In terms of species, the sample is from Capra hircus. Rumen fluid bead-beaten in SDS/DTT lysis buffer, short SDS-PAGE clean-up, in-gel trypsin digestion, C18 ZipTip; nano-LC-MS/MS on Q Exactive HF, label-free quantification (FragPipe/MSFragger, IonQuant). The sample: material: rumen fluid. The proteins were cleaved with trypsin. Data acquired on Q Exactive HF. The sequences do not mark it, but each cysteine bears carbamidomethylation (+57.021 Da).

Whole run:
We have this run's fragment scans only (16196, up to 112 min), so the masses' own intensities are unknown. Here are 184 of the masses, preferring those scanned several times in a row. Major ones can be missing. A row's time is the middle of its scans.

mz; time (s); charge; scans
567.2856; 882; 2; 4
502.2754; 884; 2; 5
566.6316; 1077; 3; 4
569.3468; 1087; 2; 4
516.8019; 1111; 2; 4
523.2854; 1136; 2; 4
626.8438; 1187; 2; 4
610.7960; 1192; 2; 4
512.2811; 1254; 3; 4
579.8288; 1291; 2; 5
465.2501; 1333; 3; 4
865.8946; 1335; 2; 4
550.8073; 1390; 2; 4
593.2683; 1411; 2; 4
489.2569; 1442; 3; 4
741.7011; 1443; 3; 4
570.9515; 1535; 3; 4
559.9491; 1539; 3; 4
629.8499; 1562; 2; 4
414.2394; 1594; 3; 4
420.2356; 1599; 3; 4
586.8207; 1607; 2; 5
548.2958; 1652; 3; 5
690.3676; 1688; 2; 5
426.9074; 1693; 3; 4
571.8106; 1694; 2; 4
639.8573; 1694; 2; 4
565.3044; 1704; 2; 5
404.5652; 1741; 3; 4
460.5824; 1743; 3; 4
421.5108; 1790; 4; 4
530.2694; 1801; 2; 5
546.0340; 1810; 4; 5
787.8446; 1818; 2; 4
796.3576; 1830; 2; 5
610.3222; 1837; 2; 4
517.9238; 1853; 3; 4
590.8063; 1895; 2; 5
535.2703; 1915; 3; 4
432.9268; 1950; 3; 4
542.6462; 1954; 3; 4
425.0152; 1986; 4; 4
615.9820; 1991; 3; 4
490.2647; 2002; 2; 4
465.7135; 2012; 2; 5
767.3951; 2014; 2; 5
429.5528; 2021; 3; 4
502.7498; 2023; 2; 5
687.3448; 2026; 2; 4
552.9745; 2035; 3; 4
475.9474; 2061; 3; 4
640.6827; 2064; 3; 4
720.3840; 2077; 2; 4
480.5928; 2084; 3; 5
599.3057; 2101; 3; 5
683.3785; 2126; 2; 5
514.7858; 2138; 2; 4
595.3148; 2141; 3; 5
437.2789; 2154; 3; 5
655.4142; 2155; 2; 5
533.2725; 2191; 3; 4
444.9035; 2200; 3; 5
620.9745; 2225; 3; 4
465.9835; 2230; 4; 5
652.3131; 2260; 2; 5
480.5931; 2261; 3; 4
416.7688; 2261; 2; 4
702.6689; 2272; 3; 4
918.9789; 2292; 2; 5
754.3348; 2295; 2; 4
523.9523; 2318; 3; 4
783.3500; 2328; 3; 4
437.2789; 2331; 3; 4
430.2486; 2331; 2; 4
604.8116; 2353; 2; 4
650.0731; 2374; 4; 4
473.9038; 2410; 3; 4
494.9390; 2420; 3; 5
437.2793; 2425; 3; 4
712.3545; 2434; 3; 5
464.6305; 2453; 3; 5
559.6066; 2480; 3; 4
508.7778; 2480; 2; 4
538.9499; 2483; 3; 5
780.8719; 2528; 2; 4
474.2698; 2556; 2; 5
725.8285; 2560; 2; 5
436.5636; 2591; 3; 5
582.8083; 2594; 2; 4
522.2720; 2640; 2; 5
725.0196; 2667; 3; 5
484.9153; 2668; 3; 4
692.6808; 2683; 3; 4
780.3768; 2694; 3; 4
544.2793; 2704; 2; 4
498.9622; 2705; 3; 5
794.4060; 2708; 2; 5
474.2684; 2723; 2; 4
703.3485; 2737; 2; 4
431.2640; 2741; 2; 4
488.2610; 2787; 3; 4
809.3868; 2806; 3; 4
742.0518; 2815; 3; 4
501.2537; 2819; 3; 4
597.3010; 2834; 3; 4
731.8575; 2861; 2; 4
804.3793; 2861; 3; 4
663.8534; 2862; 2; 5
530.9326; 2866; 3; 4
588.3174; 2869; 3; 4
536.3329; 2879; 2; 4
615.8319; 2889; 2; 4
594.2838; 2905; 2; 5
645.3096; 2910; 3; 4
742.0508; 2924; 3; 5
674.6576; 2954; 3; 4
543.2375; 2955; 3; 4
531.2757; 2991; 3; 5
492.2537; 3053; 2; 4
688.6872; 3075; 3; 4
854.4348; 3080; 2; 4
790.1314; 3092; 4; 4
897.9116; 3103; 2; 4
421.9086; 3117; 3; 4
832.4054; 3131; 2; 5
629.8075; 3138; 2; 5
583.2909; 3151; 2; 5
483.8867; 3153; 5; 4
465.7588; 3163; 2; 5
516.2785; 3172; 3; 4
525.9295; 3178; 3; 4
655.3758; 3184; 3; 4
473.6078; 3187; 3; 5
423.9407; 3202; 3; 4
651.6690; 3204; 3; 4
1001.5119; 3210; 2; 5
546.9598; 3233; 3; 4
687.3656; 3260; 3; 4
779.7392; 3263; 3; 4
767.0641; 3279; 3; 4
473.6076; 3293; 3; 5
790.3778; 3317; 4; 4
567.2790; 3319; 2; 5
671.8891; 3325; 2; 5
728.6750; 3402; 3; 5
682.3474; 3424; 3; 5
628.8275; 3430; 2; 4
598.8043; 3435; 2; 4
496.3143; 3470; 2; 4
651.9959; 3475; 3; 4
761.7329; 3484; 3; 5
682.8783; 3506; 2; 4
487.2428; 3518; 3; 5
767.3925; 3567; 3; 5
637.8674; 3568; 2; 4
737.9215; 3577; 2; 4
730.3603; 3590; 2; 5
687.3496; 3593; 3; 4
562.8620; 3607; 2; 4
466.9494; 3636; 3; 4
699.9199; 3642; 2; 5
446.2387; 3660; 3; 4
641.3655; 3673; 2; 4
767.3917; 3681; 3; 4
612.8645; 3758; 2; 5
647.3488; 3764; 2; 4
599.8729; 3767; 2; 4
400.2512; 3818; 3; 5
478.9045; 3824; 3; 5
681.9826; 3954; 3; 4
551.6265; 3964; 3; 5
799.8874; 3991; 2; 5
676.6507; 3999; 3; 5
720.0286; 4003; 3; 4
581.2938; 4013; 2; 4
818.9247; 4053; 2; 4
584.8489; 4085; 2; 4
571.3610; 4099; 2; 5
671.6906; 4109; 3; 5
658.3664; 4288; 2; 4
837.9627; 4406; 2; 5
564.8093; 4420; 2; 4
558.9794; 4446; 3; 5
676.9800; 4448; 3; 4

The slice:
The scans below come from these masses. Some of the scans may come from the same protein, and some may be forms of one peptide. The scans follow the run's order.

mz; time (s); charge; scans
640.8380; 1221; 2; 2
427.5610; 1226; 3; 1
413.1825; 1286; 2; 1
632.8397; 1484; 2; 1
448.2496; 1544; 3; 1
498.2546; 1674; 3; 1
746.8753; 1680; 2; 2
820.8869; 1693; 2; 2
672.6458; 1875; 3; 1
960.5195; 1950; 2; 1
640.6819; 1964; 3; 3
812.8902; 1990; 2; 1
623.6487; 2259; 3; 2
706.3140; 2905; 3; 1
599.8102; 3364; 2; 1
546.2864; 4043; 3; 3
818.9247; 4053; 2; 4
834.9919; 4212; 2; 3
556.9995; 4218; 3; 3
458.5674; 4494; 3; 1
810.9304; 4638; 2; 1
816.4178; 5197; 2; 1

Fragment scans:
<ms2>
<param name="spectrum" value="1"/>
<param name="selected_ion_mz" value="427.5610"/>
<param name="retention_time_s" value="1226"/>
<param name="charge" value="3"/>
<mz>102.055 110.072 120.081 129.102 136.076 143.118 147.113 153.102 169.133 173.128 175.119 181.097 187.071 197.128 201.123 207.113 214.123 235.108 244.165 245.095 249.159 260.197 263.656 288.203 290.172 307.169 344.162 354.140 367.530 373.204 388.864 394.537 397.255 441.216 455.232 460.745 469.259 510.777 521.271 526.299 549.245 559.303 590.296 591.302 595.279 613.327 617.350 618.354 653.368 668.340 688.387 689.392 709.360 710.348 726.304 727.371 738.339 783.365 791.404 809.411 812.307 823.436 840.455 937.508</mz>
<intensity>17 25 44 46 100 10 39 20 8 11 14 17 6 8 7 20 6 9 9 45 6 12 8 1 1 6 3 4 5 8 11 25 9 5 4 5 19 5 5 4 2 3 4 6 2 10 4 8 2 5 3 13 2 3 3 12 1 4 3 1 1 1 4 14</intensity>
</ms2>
Explained peaks: 147.11 is y1; 260.20 is y2; 397.26 is y3; 526.30 is y4; 613.33 is y5; 307.17 is y5²⁺; 727.37 is y6; 840.46 is y7; 937.51 is y8; 469.26 is y8²⁺; 591.30 is y10²⁺; 394.54 is y10³⁺; 197.13 is b2; 344.16 is b3; 441.22 is b4; 668.34 is b6; 129.10 is y1-H2O; 709.36 is y6-H2O; 710.35 is y6-NH3; 823.44 is y7-NH3; 460.75 is y8-NH3²⁺; 559.30 is y10-CH4SO²⁺; 169.13 is a2; 354.14 is SEH internal; 455.23 is PM[+15.9949]PL internal; 102.06 is Imm-E; 110.07 is Imm-H
Proposed sequence: VPM[+15.9949]PLNSEHLK, very strong, 99%

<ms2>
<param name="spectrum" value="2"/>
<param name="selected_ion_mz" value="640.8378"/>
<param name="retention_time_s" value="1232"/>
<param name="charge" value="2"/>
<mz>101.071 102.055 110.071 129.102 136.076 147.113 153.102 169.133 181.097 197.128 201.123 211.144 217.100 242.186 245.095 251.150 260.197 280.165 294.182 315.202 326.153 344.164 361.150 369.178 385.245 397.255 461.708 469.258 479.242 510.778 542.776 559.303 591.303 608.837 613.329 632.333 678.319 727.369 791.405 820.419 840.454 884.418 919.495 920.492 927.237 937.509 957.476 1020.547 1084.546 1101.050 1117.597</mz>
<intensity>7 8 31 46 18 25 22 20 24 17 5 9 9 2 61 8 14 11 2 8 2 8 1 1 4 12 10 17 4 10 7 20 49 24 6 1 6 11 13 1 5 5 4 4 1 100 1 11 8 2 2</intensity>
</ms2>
The same neutral mass as scan 1, in a different charge state and at about the same time. The peaks in common include scan 1's y2, y3, y5, y6, y7, y8, y8²⁺ and y10²⁺.
Explained peaks: 147.11 is y1; 260.20 is y2; 397.26 is y3; 613.33 is y5; 727.37 is y6; 840.45 is y7; 937.51 is y8; 469.26 is y8²⁺; 1084.55 is y9; 542.78 is y9²⁺; 591.30 is y10²⁺; 197.13 is b2; 344.16 is b3; 884.42 is b8; 129.10 is y1-H2O; 242.19 is y2-H2O; 919.50 is y8-H2O; 920.49 is y8-NH3; 1020.55 is y9-CH4SO; 510.78 is y9-CH4SO²⁺; 1117.60 is y10-CH4SO; 559.30 is y10-CH4SO²⁺; 280.17 is b3-CH4SO; 326.15 is b3-H2O; 820.42 is b8-CH4SO; 957.48 is b9-CH4SO; 169.13 is a2; 608.84 is p-CH4SO²⁺; 211.14 is PL internal; 217.10 is PM[+15.9949]-CO internal; 245.10 is PM[+15.9949] internal; 251.15 is HL internal; 678.32 is PLNSEH internal; 102.06 is Imm-E; 110.07 is Imm-H
Proposed sequence: VPM[+15.9949]PLNSEHLK, very strong, 99%

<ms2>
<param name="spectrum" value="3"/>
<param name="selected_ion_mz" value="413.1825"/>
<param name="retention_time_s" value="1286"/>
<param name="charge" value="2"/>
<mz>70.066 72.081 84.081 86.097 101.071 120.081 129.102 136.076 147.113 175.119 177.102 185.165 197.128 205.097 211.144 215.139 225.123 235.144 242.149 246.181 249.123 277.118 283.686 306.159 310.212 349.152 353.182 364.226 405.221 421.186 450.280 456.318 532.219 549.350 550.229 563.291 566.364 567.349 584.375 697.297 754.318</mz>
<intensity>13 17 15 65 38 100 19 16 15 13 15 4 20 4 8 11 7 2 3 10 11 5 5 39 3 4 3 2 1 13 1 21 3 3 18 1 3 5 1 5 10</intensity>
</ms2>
Explained peaks: 175.12 is y1; 306.16 is y2; 421.19 is y3; 550.23 is y4; 697.30 is y5; 349.15 is y5²⁺; 754.32 is y6; 532.22 is y4-H2O; 101.07 is a2; 177.10 is GF-CO internal; 205.10 is GF internal; 249.12 is FE-CO internal; 277.12 is FE internal; 120.08 is Imm-F
Proposed sequence: AGFEDMR, strong, 95%

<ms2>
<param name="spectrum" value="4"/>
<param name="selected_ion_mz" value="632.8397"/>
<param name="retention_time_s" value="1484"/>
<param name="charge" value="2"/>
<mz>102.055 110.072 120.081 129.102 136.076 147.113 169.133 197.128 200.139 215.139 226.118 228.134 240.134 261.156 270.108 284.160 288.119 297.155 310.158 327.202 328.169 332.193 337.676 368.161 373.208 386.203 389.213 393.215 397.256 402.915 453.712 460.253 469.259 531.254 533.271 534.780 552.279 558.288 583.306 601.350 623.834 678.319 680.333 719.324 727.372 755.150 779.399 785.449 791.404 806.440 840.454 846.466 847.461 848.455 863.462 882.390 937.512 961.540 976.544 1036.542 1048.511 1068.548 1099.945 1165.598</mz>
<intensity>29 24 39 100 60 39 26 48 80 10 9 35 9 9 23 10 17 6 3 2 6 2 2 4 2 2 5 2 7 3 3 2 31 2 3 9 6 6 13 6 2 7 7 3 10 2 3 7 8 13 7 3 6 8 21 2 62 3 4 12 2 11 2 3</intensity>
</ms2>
Relative to scan 2, the neutral mass is about 16.00 Da lighter. The peaks in common include that scan's b2, y1, y3, y6, y7, y8 and y8²⁺. Moved by the same mass, divided by the ion's charge: scan 2's b3 to 328.17, y9 to 1068.55, y9²⁺ to 534.78, y10²⁺ to 583.31.
Explained peaks: 147.11 is y1; 397.26 is y3; 727.37 is y6; 840.45 is y7; 937.51 is y8; 469.26 is y8²⁺; 1068.55 is y9; 534.78 is y9²⁺; 1165.60 is y10; 583.31 is y10²⁺; 197.13 is b2; 328.17 is b3; 129.10 is y1-H2O; 460.25 is y8-H2O²⁺; 310.16 is b3-H2O; 169.13 is a2; 623.83 is p-H2O²⁺; 678.32 is PLNSEH internal; 102.06 is Imm-E; 110.07 is Imm-H
Proposed sequence: VPMPLNSEHLK, very strong, 99%

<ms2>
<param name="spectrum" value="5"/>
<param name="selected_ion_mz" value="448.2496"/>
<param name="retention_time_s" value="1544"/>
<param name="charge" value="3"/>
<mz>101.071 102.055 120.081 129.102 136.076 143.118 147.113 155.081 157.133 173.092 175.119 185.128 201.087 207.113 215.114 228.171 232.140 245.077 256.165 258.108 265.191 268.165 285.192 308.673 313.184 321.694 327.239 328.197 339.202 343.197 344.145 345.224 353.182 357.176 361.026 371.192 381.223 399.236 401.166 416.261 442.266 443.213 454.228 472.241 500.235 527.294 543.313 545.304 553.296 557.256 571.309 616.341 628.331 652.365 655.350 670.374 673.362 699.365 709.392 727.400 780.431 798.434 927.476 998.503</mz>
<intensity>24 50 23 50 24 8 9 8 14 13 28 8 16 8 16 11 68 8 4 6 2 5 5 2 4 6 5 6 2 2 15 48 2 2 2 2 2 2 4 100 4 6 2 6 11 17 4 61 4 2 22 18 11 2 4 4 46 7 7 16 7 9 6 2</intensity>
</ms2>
Explained peaks: 175.12 is y1; 232.14 is y2; 345.22 is y3; 416.26 is y4; 545.30 is y5; 616.34 is y6; 308.67 is y6²⁺; 673.36 is y7; 228.17 is b2; 327.24 is b3; 442.27 is b4; 571.31 is b5; 670.37 is b6; 727.40 is b7; 798.43 is b8; 927.48 is b9; 215.11 is y2-NH3; 328.20 is y3-NH3; 399.24 is y4-NH3; 527.29 is y5-H2O; 655.35 is y7-H2O; 553.30 is b5-H2O; 652.37 is b6-H2O; 709.39 is b7-H2O; 780.43 is b8-H2O; 543.31 is a5; 157.13 is AL-CO internal; 173.09 is AE-CO internal; 185.13 is AL internal; 201.09 is AE internal; 245.08 is DE internal; 258.11 is GAE internal; 343.20 is KVD internal; 344.15 is VDE internal; 357.18 is EVGA internal; 371.19 is EALG internal; 401.17 is DEVG internal; 443.21 is VDEV internal; 472.24 is KVDE internal; 102.06 is Imm-E
Proposed sequence: VKVDEVGAEALGR, strong, 90%; KVVDEVGAEALGR, very weak, 10%
These differ by one swap of neighbours.

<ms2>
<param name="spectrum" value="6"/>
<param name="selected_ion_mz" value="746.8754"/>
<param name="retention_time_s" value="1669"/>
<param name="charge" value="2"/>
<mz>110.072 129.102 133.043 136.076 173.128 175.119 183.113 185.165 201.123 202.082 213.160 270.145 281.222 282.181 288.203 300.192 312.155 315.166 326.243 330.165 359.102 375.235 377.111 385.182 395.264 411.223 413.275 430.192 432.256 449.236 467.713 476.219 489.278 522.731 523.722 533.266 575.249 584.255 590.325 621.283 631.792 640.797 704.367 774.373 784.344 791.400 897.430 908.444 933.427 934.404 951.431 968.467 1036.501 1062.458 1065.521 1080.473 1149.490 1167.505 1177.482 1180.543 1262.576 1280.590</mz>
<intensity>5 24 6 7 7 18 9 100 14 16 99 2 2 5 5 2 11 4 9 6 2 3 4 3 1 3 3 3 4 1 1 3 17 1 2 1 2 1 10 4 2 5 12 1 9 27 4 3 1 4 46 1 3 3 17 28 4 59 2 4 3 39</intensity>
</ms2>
Explained peaks: 175.12 is y1; 288.20 is y2; 375.24 is y3; 432.26 is y4; 489.28 is y5; 590.33 is y6; 704.37 is y7; 791.40 is y8; 951.43 is y9; 476.22 is y9²⁺; 1080.47 is y10; 1167.51 is y11; 584.26 is y11²⁺; 1280.59 is y12; 640.80 is y12²⁺; 213.16 is b2; 326.24 is b3; 413.28 is b4; 774.37 is y8-NH3; 933.43 is y9-H2O; 934.40 is y9-NH3; 1062.46 is y10-H2O; 1149.49 is y11-H2O; 575.25 is y11-H2O²⁺; 1262.58 is y12-H2O; 631.79 is y12-H2O²⁺; 395.26 is b4-H2O; 185.17 is a2; 173.13 is LS-CO internal; 183.11 is LS-H2O internal; 201.12 is LS internal; 282.18 is VLS-H2O internal; 300.19 is VLS internal; 312.16 is LSE-H2O internal; 330.17 is LSE internal; 359.10 is SEC-H2O internal; 377.11 is SEC internal; 133.04 is Imm-C(cam)
Proposed sequence: LVLSECSNTGGSLR, very strong, 99%
Probably mixed in: SNLDPAIYGDQSSK, charge 2, m/z 747.86; its peaks: 202.08 is b2; 315.17 is b3; 430.19 is b4; 449.24 is y4; 621.28 is y6; 784.34 is y7; 897.43 is y8; 968.47 is y9; 1065.52 is y10; 1180.54 is y11

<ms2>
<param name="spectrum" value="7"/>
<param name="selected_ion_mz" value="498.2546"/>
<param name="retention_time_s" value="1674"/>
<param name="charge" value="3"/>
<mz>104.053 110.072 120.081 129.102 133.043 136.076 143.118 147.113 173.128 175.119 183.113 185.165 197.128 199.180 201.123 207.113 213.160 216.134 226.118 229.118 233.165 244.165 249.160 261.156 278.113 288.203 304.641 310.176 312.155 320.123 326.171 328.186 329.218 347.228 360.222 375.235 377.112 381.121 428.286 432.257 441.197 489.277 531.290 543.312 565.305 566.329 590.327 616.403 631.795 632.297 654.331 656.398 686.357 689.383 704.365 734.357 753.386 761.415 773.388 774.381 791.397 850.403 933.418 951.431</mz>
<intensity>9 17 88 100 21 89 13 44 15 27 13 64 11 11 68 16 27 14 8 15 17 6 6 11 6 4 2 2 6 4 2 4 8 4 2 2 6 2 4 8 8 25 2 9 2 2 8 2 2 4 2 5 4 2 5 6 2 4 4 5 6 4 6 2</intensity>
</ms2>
Same neutral mass as scan 6, at another charge and at about the same time. Shared peaks include that scan's y2, y3, y4, y5, y6, y7, y8 and y9.
Explained peaks: 175.12 is y1; 288.20 is y2; 375.24 is y3; 432.26 is y4; 489.28 is y5; 590.33 is y6; 704.37 is y7; 791.40 is y8; 951.43 is y9; 213.16 is b2; 686.36 is y7-H2O; 773.39 is y8-H2O; 933.42 is y9-H2O; 631.80 is y12-H2O²⁺; 185.17 is a2; 377.11 is SEC internal; 133.04 is Imm-C(cam)
Proposed sequence: LVLSECSNTGGSLR, very strong, 99%

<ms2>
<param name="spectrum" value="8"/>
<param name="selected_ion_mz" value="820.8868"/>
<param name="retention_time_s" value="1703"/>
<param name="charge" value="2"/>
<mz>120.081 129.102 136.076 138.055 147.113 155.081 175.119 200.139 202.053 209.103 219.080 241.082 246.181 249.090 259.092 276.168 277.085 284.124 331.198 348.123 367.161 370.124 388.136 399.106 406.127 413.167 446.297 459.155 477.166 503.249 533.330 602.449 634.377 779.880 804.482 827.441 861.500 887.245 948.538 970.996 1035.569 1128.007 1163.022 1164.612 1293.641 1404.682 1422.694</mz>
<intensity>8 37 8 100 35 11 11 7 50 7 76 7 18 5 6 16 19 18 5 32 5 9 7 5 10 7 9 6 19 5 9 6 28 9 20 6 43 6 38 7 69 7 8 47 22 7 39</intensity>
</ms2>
Explained peaks: 147.11 is y1; 246.18 is y2; 446.30 is y4; 533.33 is y5; 634.38 is y6; 804.48 is y8; 861.50 is y9; 948.54 is y10; 1035.57 is y11; 1164.61 is y12; 1293.64 is y13; 1422.69 is y14; 219.08 is b2; 348.12 is b3; 477.17 is b4; 129.10 is y1-H2O; 1404.68 is y14-H2O; 155.08 is b2-CH4SO; 284.12 is b3-CH4SO; 413.17 is b4-CH4SO; 459.16 is b4-H2O; 241.08 is EE-H2O internal; 249.09 is M[+15.9949]E-CO internal; 259.09 is EE internal; 277.09 is M[+15.9949]E internal; 370.12 is EEE-H2O internal; 388.14 is EEE internal; 406.13 is M[+15.9949]EE internal
Proposed sequence: AM[+15.9949]EEESSGGITSSLVK, very strong, 99%

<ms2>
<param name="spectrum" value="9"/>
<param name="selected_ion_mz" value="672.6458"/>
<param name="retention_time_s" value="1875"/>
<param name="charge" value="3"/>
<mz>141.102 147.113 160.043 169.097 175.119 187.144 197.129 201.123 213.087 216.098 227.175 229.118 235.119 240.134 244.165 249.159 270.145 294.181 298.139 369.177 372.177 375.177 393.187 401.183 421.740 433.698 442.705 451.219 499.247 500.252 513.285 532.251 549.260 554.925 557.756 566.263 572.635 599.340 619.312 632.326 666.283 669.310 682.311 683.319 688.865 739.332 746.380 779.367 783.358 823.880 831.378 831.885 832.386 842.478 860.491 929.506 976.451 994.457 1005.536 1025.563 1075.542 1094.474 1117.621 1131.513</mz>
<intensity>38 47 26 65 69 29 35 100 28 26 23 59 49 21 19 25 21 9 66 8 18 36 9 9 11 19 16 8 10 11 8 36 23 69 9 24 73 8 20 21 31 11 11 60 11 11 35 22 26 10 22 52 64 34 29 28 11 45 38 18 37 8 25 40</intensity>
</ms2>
Explained peaks: no assignments
Proposed sequence: none found

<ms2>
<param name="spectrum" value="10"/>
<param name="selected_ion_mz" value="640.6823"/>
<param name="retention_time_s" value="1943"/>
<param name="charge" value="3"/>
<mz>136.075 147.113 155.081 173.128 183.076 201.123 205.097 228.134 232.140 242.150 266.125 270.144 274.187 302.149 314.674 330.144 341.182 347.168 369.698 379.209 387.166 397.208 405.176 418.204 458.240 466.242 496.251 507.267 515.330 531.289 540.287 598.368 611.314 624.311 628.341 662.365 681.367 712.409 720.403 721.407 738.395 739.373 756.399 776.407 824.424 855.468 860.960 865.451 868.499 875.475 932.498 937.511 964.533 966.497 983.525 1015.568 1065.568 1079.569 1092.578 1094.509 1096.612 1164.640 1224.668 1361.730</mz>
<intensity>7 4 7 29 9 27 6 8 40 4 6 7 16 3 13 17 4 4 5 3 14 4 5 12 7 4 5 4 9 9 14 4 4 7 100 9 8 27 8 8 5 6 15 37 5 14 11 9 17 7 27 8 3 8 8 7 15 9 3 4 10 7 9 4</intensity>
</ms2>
Explained peaks: 232.14 is y2; 347.17 is y3; 418.20 is y4; 531.29 is y5; 628.34 is y6; 314.67 is y6²⁺; 756.40 is y7; 855.47 is y8; 983.53 is y9; 1096.61 is y10; 1224.67 is y11; 1361.73 is y12; 681.37 is y12²⁺; 201.12 is b2; 824.42 is b8; 937.51 is b9; 1065.57 is b10; 1164.64 is b11; 330.14 is y3-NH3; 611.31 is y6-NH3; 738.40 is y7-H2O; 739.37 is y7-NH3; 369.70 is y7-H2O²⁺; 966.50 is y9-NH3; 270.14 is b3-H2O; 341.18 is b4-H2O; 173.13 is a2; 228.13 is QV internal; 242.15 is QL internal; 266.13 is HQ internal; 379.21 is IHQ internal; 397.21 is PLAD internal; 466.24 is SIHQ internal; 507.27 is HQLQ internal
Proposed sequence: VTSASIHQLQVQPLADGR, very strong, 99%
Probably mixed in: EAFGVNM[+15.9949]QIVR, charge 2, m/z 640.33; its peaks: 274.19 is y2; 405.18 is b4; 515.33 is y4; 662.37 is y5; 776.41 is y6; 875.48 is y7; 932.50 is y8; 1079.57 is y9

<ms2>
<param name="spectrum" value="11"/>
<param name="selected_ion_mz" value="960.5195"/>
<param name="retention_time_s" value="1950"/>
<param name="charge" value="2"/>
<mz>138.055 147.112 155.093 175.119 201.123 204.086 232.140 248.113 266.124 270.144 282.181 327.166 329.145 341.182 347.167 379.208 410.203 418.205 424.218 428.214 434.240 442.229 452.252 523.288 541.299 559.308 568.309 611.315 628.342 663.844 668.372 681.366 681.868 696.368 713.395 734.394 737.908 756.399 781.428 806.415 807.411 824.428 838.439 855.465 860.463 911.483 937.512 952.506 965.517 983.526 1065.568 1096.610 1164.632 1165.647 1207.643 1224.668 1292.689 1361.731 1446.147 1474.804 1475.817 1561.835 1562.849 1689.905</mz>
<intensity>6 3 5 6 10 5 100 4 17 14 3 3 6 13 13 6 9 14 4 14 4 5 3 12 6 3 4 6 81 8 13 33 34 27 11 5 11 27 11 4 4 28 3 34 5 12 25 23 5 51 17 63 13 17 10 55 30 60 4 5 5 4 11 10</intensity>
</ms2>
The same neutral mass as scan 10, at another charge and at about the same time. Recurring here: that scan's y6, y7, y8, y9, y10, y11, y12 and y12²⁺.
Explained peaks: 175.12 is y1; 232.14 is y2; 347.17 is y3; 418.21 is y4; 628.34 is y6; 756.40 is y7; 855.47 is y8; 983.53 is y9; 1096.61 is y10; 1224.67 is y11; 1361.73 is y12; 681.37 is y12²⁺; 1474.80 is y13; 737.91 is y13²⁺; 1561.84 is y14; 781.43 is y14²⁺; 860.46 is y16²⁺; 201.12 is b2; 559.31 is b6; 696.37 is b7; 824.43 is b8; 937.51 is b9; 1065.57 is b10; 1164.63 is b11; 1292.69 is b12; 611.32 is y6-NH3; 838.44 is y8-NH3; 965.52 is y9-H2O; 1207.64 is y11-NH3; 270.14 is b3-H2O; 341.18 is b4-H2O; 428.21 is b5-H2O; 541.30 is b6-H2O; 806.42 is b8-H2O; 668.37 is a7; 266.12 is HQ internal; 282.18 is PLA internal; 379.21 is IHQ internal; 681.87 is y12²⁺ 13C; 1475.82 is y13 13C
Proposed sequence: VTSASIHQLQVQPLADGR, very strong, 99%

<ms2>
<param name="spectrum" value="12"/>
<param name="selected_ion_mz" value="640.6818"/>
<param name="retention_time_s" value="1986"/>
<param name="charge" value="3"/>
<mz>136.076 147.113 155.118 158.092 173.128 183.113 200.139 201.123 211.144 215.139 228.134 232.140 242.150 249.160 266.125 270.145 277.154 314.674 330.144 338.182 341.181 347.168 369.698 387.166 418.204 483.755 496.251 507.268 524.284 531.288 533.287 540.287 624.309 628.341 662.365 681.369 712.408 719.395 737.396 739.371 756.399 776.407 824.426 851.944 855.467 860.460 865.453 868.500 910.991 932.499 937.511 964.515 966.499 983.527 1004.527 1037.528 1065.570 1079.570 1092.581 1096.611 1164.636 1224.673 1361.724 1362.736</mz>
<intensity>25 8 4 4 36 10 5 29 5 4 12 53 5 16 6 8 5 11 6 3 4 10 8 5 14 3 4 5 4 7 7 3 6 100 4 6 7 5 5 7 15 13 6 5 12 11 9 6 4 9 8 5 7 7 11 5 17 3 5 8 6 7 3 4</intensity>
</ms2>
The same neutral mass as scan 11, in a different charge state. Shared peaks include scan 11's y7, y8, y9, y10, y11, y12, y12²⁺ and y16²⁺.
Explained peaks: 232.14 is y2; 347.17 is y3; 418.20 is y4; 531.29 is y5; 628.34 is y6; 314.67 is y6²⁺; 756.40 is y7; 855.47 is y8; 983.53 is y9; 1096.61 is y10; 1224.67 is y11; 1361.72 is y12; 681.37 is y12²⁺; 860.46 is y16²⁺; 910.99 is y17²⁺; 201.12 is b2; 824.43 is b8; 937.51 is b9; 1065.57 is b10; 533.29 is b10²⁺; 1164.64 is b11; 158.09 is y1-NH3; 330.14 is y3-NH3; 739.37 is y7-NH3; 369.70 is y7-H2O²⁺; 966.50 is y9-NH3; 483.76 is y9-NH3²⁺; 851.94 is y16-NH3²⁺; 183.11 is b2-H2O; 270.15 is b3-H2O; 341.18 is b4-H2O; 524.28 is b10-H2O²⁺; 173.13 is a2; 200.14 is QV-CO internal; 211.14 is PL internal; 228.13 is QV internal; 242.15 is QL internal; 266.13 is HQ internal; 338.18 is SIH internal; 507.27 is HQLQ internal; 1362.74 is y12 13C
Proposed sequence: VTSASIHQLQVQPLADGR, very strong, 99%

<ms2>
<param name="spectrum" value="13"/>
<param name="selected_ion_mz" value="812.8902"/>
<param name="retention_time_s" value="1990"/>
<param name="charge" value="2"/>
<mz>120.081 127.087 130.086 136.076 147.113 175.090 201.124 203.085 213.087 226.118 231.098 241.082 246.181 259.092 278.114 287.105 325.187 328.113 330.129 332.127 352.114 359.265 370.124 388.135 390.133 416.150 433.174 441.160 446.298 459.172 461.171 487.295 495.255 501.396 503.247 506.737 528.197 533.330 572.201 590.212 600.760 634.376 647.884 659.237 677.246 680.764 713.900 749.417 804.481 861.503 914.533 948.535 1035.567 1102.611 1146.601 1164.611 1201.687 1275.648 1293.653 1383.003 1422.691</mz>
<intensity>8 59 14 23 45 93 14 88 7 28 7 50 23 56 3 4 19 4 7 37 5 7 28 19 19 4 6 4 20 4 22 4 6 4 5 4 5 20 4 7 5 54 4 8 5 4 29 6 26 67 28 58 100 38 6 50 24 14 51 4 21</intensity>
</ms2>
Against scan 8, the neutral mass is about 15.99 Da lighter. Shared peaks include that scan's y6, y8, y9, y10, y11, y12, y13 and y14. Shifted by that mass: that scan's b2 to 203.09, b3 to 332.13, b4 to 461.17.
Explained peaks: 147.11 is y1; 246.18 is y2; 359.27 is y3; 446.30 is y4; 533.33 is y5; 634.38 is y6; 804.48 is y8; 861.50 is y9; 948.54 is y10; 1035.57 is y11; 1164.61 is y12; 1293.65 is y13; 1422.69 is y14; 203.09 is b2; 332.13 is b3; 461.17 is b4; 590.21 is b5; 677.25 is b6; 130.09 is y1-NH3; 1146.60 is y12-H2O; 1275.65 is y13-H2O; 572.20 is b5-H2O; 659.24 is b6-H2O; 175.09 is a2; 433.17 is a4; 201.12 is SL internal; 231.10 is EE-CO internal; 241.08 is EE-H2O internal; 259.09 is EE internal; 370.12 is EEE-H2O internal; 388.14 is EEE internal; 390.13 is MEE internal
Proposed sequence: AMEEESSGGITSSLVK, very strong, 99%

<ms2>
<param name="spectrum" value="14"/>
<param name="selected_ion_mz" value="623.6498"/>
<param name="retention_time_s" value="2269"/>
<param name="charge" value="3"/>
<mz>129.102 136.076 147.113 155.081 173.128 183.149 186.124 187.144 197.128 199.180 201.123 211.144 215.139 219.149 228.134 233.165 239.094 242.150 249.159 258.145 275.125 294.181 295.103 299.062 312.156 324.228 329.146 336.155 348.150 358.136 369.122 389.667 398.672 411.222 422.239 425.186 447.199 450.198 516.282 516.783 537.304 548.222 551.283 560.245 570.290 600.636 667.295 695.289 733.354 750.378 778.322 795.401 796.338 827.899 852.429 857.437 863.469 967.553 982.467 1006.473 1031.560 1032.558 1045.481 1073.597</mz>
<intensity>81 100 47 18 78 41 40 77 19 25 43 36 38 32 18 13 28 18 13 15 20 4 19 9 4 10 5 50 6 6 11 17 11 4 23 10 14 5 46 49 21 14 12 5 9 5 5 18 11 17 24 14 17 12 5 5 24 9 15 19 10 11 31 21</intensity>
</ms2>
Explained peaks: 147.11 is y1; 422.24 is y3; 551.28 is y4; 750.38 is y6; 863.47 is y7; 1073.60 is y9; 537.30 is y9²⁺; 275.13 is b2; 548.22 is b5; 695.29 is b6; 348.15 is b6²⁺; 796.34 is b7; 398.67 is b7²⁺; 447.20 is b8²⁺; 1006.47 is b9; 129.10 is y1-H2O; 258.15 is y2-NH3; 733.35 is y6-NH3; 857.44 is y15-H2O²⁺; 778.32 is b7-H2O; 389.67 is b7-H2O²⁺; 667.30 is a6; 324.23 is PLL internal; 329.15 is QAE internal
Proposed sequence: HHGSEFTPLLQAEFQK, very strong, 99%

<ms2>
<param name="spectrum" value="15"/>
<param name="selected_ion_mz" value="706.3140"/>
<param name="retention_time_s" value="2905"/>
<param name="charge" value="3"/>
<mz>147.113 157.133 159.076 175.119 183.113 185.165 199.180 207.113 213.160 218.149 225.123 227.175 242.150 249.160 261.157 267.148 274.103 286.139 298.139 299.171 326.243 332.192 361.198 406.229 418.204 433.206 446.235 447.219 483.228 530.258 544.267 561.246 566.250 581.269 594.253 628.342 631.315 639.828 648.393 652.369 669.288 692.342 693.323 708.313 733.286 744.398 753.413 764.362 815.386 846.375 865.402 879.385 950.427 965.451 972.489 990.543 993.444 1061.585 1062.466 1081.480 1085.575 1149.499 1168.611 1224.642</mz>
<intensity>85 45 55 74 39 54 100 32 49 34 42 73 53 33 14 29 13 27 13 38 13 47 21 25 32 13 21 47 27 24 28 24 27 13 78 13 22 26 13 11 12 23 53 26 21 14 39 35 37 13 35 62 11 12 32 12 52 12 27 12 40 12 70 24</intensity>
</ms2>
Explained peaks: 147.11 is y1; 218.15 is y2; 332.19 is y3; 447.22 is y4; 594.25 is y5; 693.32 is y6; 764.36 is y7; 879.39 is y8; 950.43 is y9; 561.25 is b4; 708.31 is b5; 993.44 is b8; 530.26 is y5-CH4SO; 815.39 is y8-CH4SO; 1062.47 is b9-H2O; 1149.50 is b10-H2O; 267.15 is a2; 965.45 is a8; 274.10 is SAD internal; 286.14 is GDL internal; 433.21 is FGDL internal
Proposed sequence: FFEHFGDLSSADAVM[+15.9949]N[+0.9840]NAK, strong, 90%; FFEHFGDLSSADAVM[+15.9949]NN[+0.9840]AK, very weak, 5%
Same sequence; the site is what is uncertain.

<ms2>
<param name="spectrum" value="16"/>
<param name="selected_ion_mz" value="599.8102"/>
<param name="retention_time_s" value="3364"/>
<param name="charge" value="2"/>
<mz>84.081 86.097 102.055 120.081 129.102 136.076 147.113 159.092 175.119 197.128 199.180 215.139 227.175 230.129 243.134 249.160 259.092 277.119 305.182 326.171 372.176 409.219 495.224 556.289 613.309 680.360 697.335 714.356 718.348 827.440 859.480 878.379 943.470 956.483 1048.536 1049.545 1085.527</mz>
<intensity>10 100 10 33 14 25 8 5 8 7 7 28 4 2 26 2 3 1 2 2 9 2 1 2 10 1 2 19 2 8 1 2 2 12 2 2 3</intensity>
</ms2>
Explained peaks: 175.12 is y1; 409.22 is y3; 556.29 is y4; 613.31 is y5; 714.36 is y6; 827.44 is y7; 956.48 is y8; 1085.53 is y9; 243.13 is b2; 372.18 is b3; 697.34 is y6-NH3; 215.14 is a2; 259.09 is EE internal; 86.10 is Imm-L/I; 102.06 is Imm-E; 120.08 is Imm-F
Proposed sequence: LEEITGFFSR, very strong, 99%

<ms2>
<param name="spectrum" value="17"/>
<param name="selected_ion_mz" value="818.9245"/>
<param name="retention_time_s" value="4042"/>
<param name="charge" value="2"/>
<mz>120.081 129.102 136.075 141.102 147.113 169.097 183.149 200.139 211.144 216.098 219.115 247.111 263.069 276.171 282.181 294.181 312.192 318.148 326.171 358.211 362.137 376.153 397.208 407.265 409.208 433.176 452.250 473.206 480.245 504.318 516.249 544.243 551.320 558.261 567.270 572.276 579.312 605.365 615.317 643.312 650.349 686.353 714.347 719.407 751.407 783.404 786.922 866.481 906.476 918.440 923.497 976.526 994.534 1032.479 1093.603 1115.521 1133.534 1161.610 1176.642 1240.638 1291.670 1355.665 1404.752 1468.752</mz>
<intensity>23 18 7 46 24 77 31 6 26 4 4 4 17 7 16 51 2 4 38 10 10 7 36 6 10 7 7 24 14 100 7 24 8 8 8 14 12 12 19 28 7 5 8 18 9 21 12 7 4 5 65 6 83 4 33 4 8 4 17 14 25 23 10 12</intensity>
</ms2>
Explained peaks: 147.11 is y1; 294.18 is y2; 407.27 is y3; 504.32 is y4; 605.37 is y5; 719.41 is y6; 866.48 is y7; 923.50 is y8; 994.53 is y9; 1093.60 is y10; 1240.64 is y11; 1355.67 is y12; 1468.75 is y13; 783.40 is y14²⁺; 169.10 is b2; 282.18 is b3; 397.21 is b4; 544.24 is b5; 643.31 is b6; 714.35 is b7; 918.44 is b9; 1032.48 is b10; 1133.53 is b11; 129.10 is y1-H2O; 276.17 is y2-H2O; 906.48 is y8-NH3; 976.53 is y9-H2O; 1176.64 is y11-CH4SO; 1291.67 is y12-CH4SO; 1404.75 is y13-CH4SO; 751.41 is y14-CH4SO²⁺; 480.25 is b5-CH4SO; 579.31 is b6-CH4SO; 650.35 is b7-CH4SO; 1115.52 is b11-H2O; 141.10 is a2; 516.25 is a5; 615.32 is a6; 686.35 is a7; 786.92 is p-CH4SO²⁺; 183.15 is PL-CO internal; 211.14 is PL internal; 216.10 is NT internal; 219.12 is M[+15.9949]V-CO internal; 247.11 is M[+15.9949]V internal; 263.07 is DM[+15.9949] internal; 312.19 is TPL internal; 318.15 is M[+15.9949]VA internal; 326.17 is PLD internal; 358.21 is PLF internal; 362.14 is DM[+15.9949]V internal; 376.15 is LDM[+15.9949] internal; 433.18 is DM[+15.9949]VA internal; 473.21 is PLDM[+15.9949] internal; 572.28 is PLDM[+15.9949]V internal; 120.08 is Imm-F
Proposed sequence: APLDM[+15.9949]VAGFNTPLFK, very strong, 99%

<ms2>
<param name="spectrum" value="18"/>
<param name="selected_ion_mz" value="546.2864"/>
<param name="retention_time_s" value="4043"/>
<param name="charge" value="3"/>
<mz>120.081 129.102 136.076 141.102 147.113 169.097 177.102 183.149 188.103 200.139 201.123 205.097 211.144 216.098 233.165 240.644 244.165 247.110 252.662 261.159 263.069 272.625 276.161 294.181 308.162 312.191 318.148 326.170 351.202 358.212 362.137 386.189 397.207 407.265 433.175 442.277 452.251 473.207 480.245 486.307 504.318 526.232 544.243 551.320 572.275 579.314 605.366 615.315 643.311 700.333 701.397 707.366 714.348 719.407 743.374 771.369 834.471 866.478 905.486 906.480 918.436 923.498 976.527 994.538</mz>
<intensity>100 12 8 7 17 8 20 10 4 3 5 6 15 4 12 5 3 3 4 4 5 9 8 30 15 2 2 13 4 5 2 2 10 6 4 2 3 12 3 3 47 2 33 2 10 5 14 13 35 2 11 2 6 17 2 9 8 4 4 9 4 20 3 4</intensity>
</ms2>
The same neutral mass as scan 17, in a different charge state and at about the same time. Recurring here: scan 17's y2, y3, y4, y5, y6, y7, y8 and y9.
Explained peaks: 147.11 is y1; 294.18 is y2; 407.27 is y3; 504.32 is y4; 252.66 is y4²⁺; 605.37 is y5; 719.41 is y6; 866.48 is y7; 923.50 is y8; 994.54 is y9; 169.10 is b2; 397.21 is b4; 544.24 is b5; 643.31 is b6; 714.35 is b7; 771.37 is b8; 918.44 is b9; 129.10 is y1-H2O; 486.31 is y4-H2O; 701.40 is y6-H2O; 351.20 is y6-H2O²⁺; 905.49 is y8-H2O; 906.48 is y8-NH3; 976.53 is y9-H2O; 480.25 is b5-CH4SO; 526.23 is b5-H2O; 579.31 is b6-CH4SO; 141.10 is a2; 615.32 is a6; 743.37 is a8; 177.10 is GF-CO internal; 183.15 is PL-CO internal; 188.10 is NT-CO internal; 205.10 is GF internal; 211.14 is PL internal; 216.10 is NT internal; 233.17 is LF-CO internal; 247.11 is M[+15.9949]V internal; 261.16 is LF internal; 263.07 is DM[+15.9949] internal; 312.19 is TPL internal; 318.15 is M[+15.9949]VA internal; 326.17 is PLD internal; 358.21 is PLF internal; 362.14 is DM[+15.9949]V internal; 433.18 is DM[+15.9949]VA internal; 473.21 is PLDM[+15.9949] internal; 572.28 is PLDM[+15.9949]V internal; 120.08 is Imm-F
Proposed sequence: APLDM[+15.9949]VAGFNTPLFK, very strong, 99%

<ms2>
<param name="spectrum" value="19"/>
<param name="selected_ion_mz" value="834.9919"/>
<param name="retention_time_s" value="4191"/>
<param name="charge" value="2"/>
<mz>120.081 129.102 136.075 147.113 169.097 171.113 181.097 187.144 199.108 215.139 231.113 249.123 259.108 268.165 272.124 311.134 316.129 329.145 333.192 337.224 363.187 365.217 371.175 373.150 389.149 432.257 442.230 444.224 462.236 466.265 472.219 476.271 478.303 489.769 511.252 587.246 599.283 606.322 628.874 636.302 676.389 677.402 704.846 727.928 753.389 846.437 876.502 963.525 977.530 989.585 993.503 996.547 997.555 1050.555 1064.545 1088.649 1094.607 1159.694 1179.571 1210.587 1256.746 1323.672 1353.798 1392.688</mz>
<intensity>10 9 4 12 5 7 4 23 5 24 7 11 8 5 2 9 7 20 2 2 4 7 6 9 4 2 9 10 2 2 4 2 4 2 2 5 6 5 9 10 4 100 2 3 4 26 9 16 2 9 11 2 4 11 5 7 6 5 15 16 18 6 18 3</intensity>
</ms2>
Explained peaks: 147.11 is y1; 676.39 is y6; 876.50 is y8; 989.59 is y9; 1088.65 is y10; 1159.69 is y11; 1256.75 is y12; 628.87 is y12²⁺; 1353.80 is y13; 677.40 is y13²⁺; 727.93 is y14²⁺; 215.14 is b2; 129.10 is y1-H2O; 187.14 is a2; 169.10 is PA internal; 171.11 is AV internal; 181.10 is TP-H2O internal; 199.11 is TP internal; 268.17 is PAV internal; 365.22 is PPAV internal; 478.30 is PPAVL internal
Proposed sequence: TLTPPAVLSLSTEVIK, very strong, 99%

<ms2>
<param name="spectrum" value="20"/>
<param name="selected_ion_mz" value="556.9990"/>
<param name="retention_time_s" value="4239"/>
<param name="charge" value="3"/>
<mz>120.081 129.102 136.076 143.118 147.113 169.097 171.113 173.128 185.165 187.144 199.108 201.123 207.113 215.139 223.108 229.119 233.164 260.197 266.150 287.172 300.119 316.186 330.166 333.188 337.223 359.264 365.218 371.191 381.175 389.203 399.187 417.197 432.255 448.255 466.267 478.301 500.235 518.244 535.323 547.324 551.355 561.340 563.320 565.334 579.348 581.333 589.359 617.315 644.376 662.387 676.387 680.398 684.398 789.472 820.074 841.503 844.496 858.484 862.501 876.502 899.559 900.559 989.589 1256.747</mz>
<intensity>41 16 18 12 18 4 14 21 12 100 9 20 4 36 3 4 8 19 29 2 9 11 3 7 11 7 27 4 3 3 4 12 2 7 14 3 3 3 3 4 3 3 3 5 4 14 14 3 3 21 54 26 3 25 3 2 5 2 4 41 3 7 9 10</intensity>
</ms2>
The same neutral mass as scan 19, in a different charge state. The peaks in common include scan 19's b2, y1, y6, y8, y9 and y12.
Explained peaks: 147.11 is y1; 260.20 is y2; 359.26 is y3; 589.36 is y5; 676.39 is y6; 789.47 is y7; 876.50 is y8; 989.59 is y9; 1256.75 is y12; 215.14 is b2; 316.19 is b3; 581.33 is b6; 680.40 is b7; 129.10 is y1-H2O; 563.32 is b6-H2O; 662.39 is b7-H2O; 862.50 is b9-H2O; 187.14 is a2; 143.12 is AV-CO internal; 169.10 is PA internal; 171.11 is AV internal; 173.13 is LS-CO internal; 199.11 is TP internal; 201.12 is LS internal; 229.12 is EV internal; 266.15 is PPA internal; 330.17 is TEV internal; 365.22 is PPAV internal; 389.20 is SLST internal; 417.20 is STEV internal; 478.30 is PPAVL internal; 565.33 is PPAVLS internal
Proposed sequence: TLTPPAVLSLSTEVIK, very strong, 99%

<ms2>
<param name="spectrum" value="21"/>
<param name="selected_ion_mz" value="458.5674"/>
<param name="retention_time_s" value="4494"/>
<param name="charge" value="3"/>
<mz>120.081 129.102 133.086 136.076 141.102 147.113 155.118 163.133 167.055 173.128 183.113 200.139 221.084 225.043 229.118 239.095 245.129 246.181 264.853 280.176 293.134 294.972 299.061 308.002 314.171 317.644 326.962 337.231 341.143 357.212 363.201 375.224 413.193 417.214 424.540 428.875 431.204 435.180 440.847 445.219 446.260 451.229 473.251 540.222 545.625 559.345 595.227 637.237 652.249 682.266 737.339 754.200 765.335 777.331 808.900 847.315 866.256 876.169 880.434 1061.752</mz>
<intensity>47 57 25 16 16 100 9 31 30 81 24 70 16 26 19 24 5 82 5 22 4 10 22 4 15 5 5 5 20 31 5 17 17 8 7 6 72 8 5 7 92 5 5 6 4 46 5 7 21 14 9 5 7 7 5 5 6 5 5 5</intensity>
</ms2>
Explained peaks: no assignments
Proposed sequence: unknown

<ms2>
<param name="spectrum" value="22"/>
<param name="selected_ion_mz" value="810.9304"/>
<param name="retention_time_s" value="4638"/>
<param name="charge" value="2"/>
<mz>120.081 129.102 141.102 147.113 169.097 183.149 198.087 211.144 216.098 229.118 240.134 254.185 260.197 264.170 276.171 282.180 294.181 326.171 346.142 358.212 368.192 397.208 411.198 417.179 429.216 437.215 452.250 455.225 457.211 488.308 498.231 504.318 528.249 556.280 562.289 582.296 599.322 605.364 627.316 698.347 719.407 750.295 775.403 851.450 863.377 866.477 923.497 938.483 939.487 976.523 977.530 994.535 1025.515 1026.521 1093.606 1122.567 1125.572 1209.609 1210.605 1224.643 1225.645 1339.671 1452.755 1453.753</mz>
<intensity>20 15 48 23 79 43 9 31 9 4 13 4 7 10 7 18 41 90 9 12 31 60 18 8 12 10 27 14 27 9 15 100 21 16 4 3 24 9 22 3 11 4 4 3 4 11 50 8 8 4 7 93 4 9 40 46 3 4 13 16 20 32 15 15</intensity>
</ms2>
Against scan 17, the neutral mass is about 15.99 Da lighter. Shared peaks include that scan's y2, y4, y5, y6, y7, y8, y9 and y10. Moved by the same mass: scan 17's b5 to 528.25, b6 to 627.32, b7 to 698.35, y11 to 1224.64, y12 to 1339.67.
Explained peaks: 147.11 is y1; 294.18 is y2; 504.32 is y4; 605.36 is y5; 719.41 is y6; 866.48 is y7; 923.50 is y8; 994.54 is y9; 1093.61 is y10; 1224.64 is y11; 1339.67 is y12; 1452.76 is y13; 775.40 is y14²⁺; 169.10 is b2; 282.18 is b3; 397.21 is b4; 528.25 is b5; 627.32 is b6; 698.35 is b7; 129.10 is y1-H2O; 276.17 is y2-H2O; 976.52 is y9-H2O; 264.17 is b3-H2O; 141.10 is a2; 254.19 is a3; 599.32 is a6; 183.15 is PL-CO internal; 198.09 is NT-H2O internal; 211.14 is PL internal; 216.10 is NT internal; 229.12 is LD internal; 326.17 is PLD internal; 346.14 is DMV internal; 358.21 is PLF internal; 417.18 is DMVA internal; 457.21 is PLDM internal; 556.28 is PLDMV internal; 120.08 is Imm-F; 1225.65 is y11 13C; 1453.75 is y13 13C
Proposed sequence: APLDMVAGFNTPLFK, very strong, 99%

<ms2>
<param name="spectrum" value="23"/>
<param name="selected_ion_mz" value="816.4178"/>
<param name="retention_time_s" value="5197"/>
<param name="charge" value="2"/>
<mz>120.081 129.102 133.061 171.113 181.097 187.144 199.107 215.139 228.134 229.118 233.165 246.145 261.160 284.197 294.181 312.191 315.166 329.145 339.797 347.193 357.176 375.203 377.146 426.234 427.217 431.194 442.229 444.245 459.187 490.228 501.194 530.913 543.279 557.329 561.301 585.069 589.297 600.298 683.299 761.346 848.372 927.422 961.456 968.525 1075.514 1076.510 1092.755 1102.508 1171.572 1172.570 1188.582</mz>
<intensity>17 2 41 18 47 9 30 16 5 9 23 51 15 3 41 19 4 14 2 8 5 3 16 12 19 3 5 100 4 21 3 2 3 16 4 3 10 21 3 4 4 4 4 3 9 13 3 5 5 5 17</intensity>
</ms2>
Explained peaks: 133.06 is y1; 246.15 is y2; 347.19 is y3; 444.25 is y4; 557.33 is y5; 261.16 is b2; 375.20 is b3; 490.23 is b4; 589.30 is b5; 761.35 is b7; 848.37 is b8; 961.46 is b9; 1075.51 is b10; 1188.58 is b11; 228.13 is y2-H2O; 229.12 is y2-NH3; 426.23 is y4-H2O; 427.22 is y4-NH3; 1171.57 is b11-NH3; 233.17 is a2; 561.30 is a5; 171.11 is PT-CO internal; 181.10 is PT-H2O internal; 187.14 is TL-CO internal; 199.11 is PT internal; 215.14 is TL internal; 294.18 is LPT-H2O internal; 312.19 is LPT internal; 315.17 is SLN internal; 329.15 is NDV internal; 377.15 is FND internal; 120.08 is Imm-F; 1172.57 is b11-NH3 13C
Proposed sequence: LFNDVGDSLNLPTLN, very strong, 99%

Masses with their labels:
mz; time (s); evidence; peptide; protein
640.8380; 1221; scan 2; VPM[+15.9949]PLNSEHLK; Lipid-binding serum glycoprotein N-terminal domain-containing protein (A0A8C2P1R0)
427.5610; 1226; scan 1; VPM[+15.9949]PLNSEHLK; Lipid-binding serum glycoprotein N-terminal domain-containing protein (A0A8C2P1R0)
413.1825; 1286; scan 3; AGFEDMR; Lipid-binding serum glycoprotein N-terminal domain-containing protein (A0A8C2P1R0)
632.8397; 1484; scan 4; VPMPLNSEHLK; Lipid-binding serum glycoprotein N-terminal domain-containing protein (A0A8C2P1R0)
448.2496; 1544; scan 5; VKVDEVGAEALGR; Hemoglobin subunit beta-A (P02077) (or a close relative)
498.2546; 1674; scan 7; LVLSECSNTGGSLR; Lipid-binding serum glycoprotein N-terminal domain-containing protein (A0A8C2P1R0)
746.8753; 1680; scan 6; LVLSECSNTGGSLR; Lipid-binding serum glycoprotein N-terminal domain-containing protein (A0A8C2P1R0)
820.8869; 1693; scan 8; AM[+15.9949]EEESSGGITSSLVK; Lipid-binding serum glycoprotein N-terminal domain-containing protein (A0A8C2P1R0)
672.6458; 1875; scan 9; not assigned; -
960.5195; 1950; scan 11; VTSASIHQLQVQPLADGR; Lipid-binding serum glycoprotein N-terminal domain-containing protein (A0A8C2P1R0)
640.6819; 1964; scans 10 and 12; VTSASIHQLQVQPLADGR; Lipid-binding serum glycoprotein N-terminal domain-containing protein (A0A8C2P1R0)
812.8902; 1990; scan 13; AMEEESSGGITSSLVK; Lipid-binding serum glycoprotein N-terminal domain-containing protein (A0A8C2P1R0)
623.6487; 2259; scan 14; HHGSEFTPLLQAEFQK; Hemoglobin subunit beta-A (P02077) (or a close relative)
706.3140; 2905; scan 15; FFEHFGDLSSADAVM[+15.9949]N[+0.9840]NAK (site uncertain); Hemoglobin subunit beta-A (P02077) (or a close relative)
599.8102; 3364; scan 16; LEEITGFFSR; QSOX1
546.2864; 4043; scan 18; APLDM[+15.9949]VAGFNTPLFK; Lipid-binding serum glycoprotein N-terminal domain-containing protein (A0A8C2P1R0)
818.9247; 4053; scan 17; APLDM[+15.9949]VAGFNTPLFK; Lipid-binding serum glycoprotein N-terminal domain-containing protein (A0A8C2P1R0)
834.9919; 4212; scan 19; TLTPPAVLSLSTEVIK; Lipid-binding serum glycoprotein N-terminal domain-containing protein (A0A8C2P1R0)
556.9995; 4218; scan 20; TLTPPAVLSLSTEVIK; Lipid-binding serum glycoprotein N-terminal domain-containing protein (A0A8C2P1R0)
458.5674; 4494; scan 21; not assigned; -
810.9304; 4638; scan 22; APLDMVAGFNTPLFK; Lipid-binding serum glycoprotein N-terminal domain-containing protein (A0A8C2P1R0)
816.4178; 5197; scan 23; LFNDVGDSLNLPTLN; Lipid-binding serum glycoprotein N-terminal domain-containing protein (A0A8C2P1R0)

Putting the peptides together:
- Scans 1, 2, 3, 4, 6, 7, 8, 10, 11, 12, 13, 17, 18, 19, 20, 22 and 23: 8 peptides of Lipid-binding serum glycoprotein N-terminal domain-containing protein (A0A8C2P1R0). These scans cover residues 22-37, 61-76, 87-104, 110-124, 151-164, 204-210, 219-229 and 260-274 of its 532 residues.
- Scans 5, 14 and 15: 3 peptides of Hemoglobin subunit beta-A (P02077). These scans cover residues 17-29, 40-58 and 116-131 of its 145 residues. 1 of the peptides could also come from a close relative.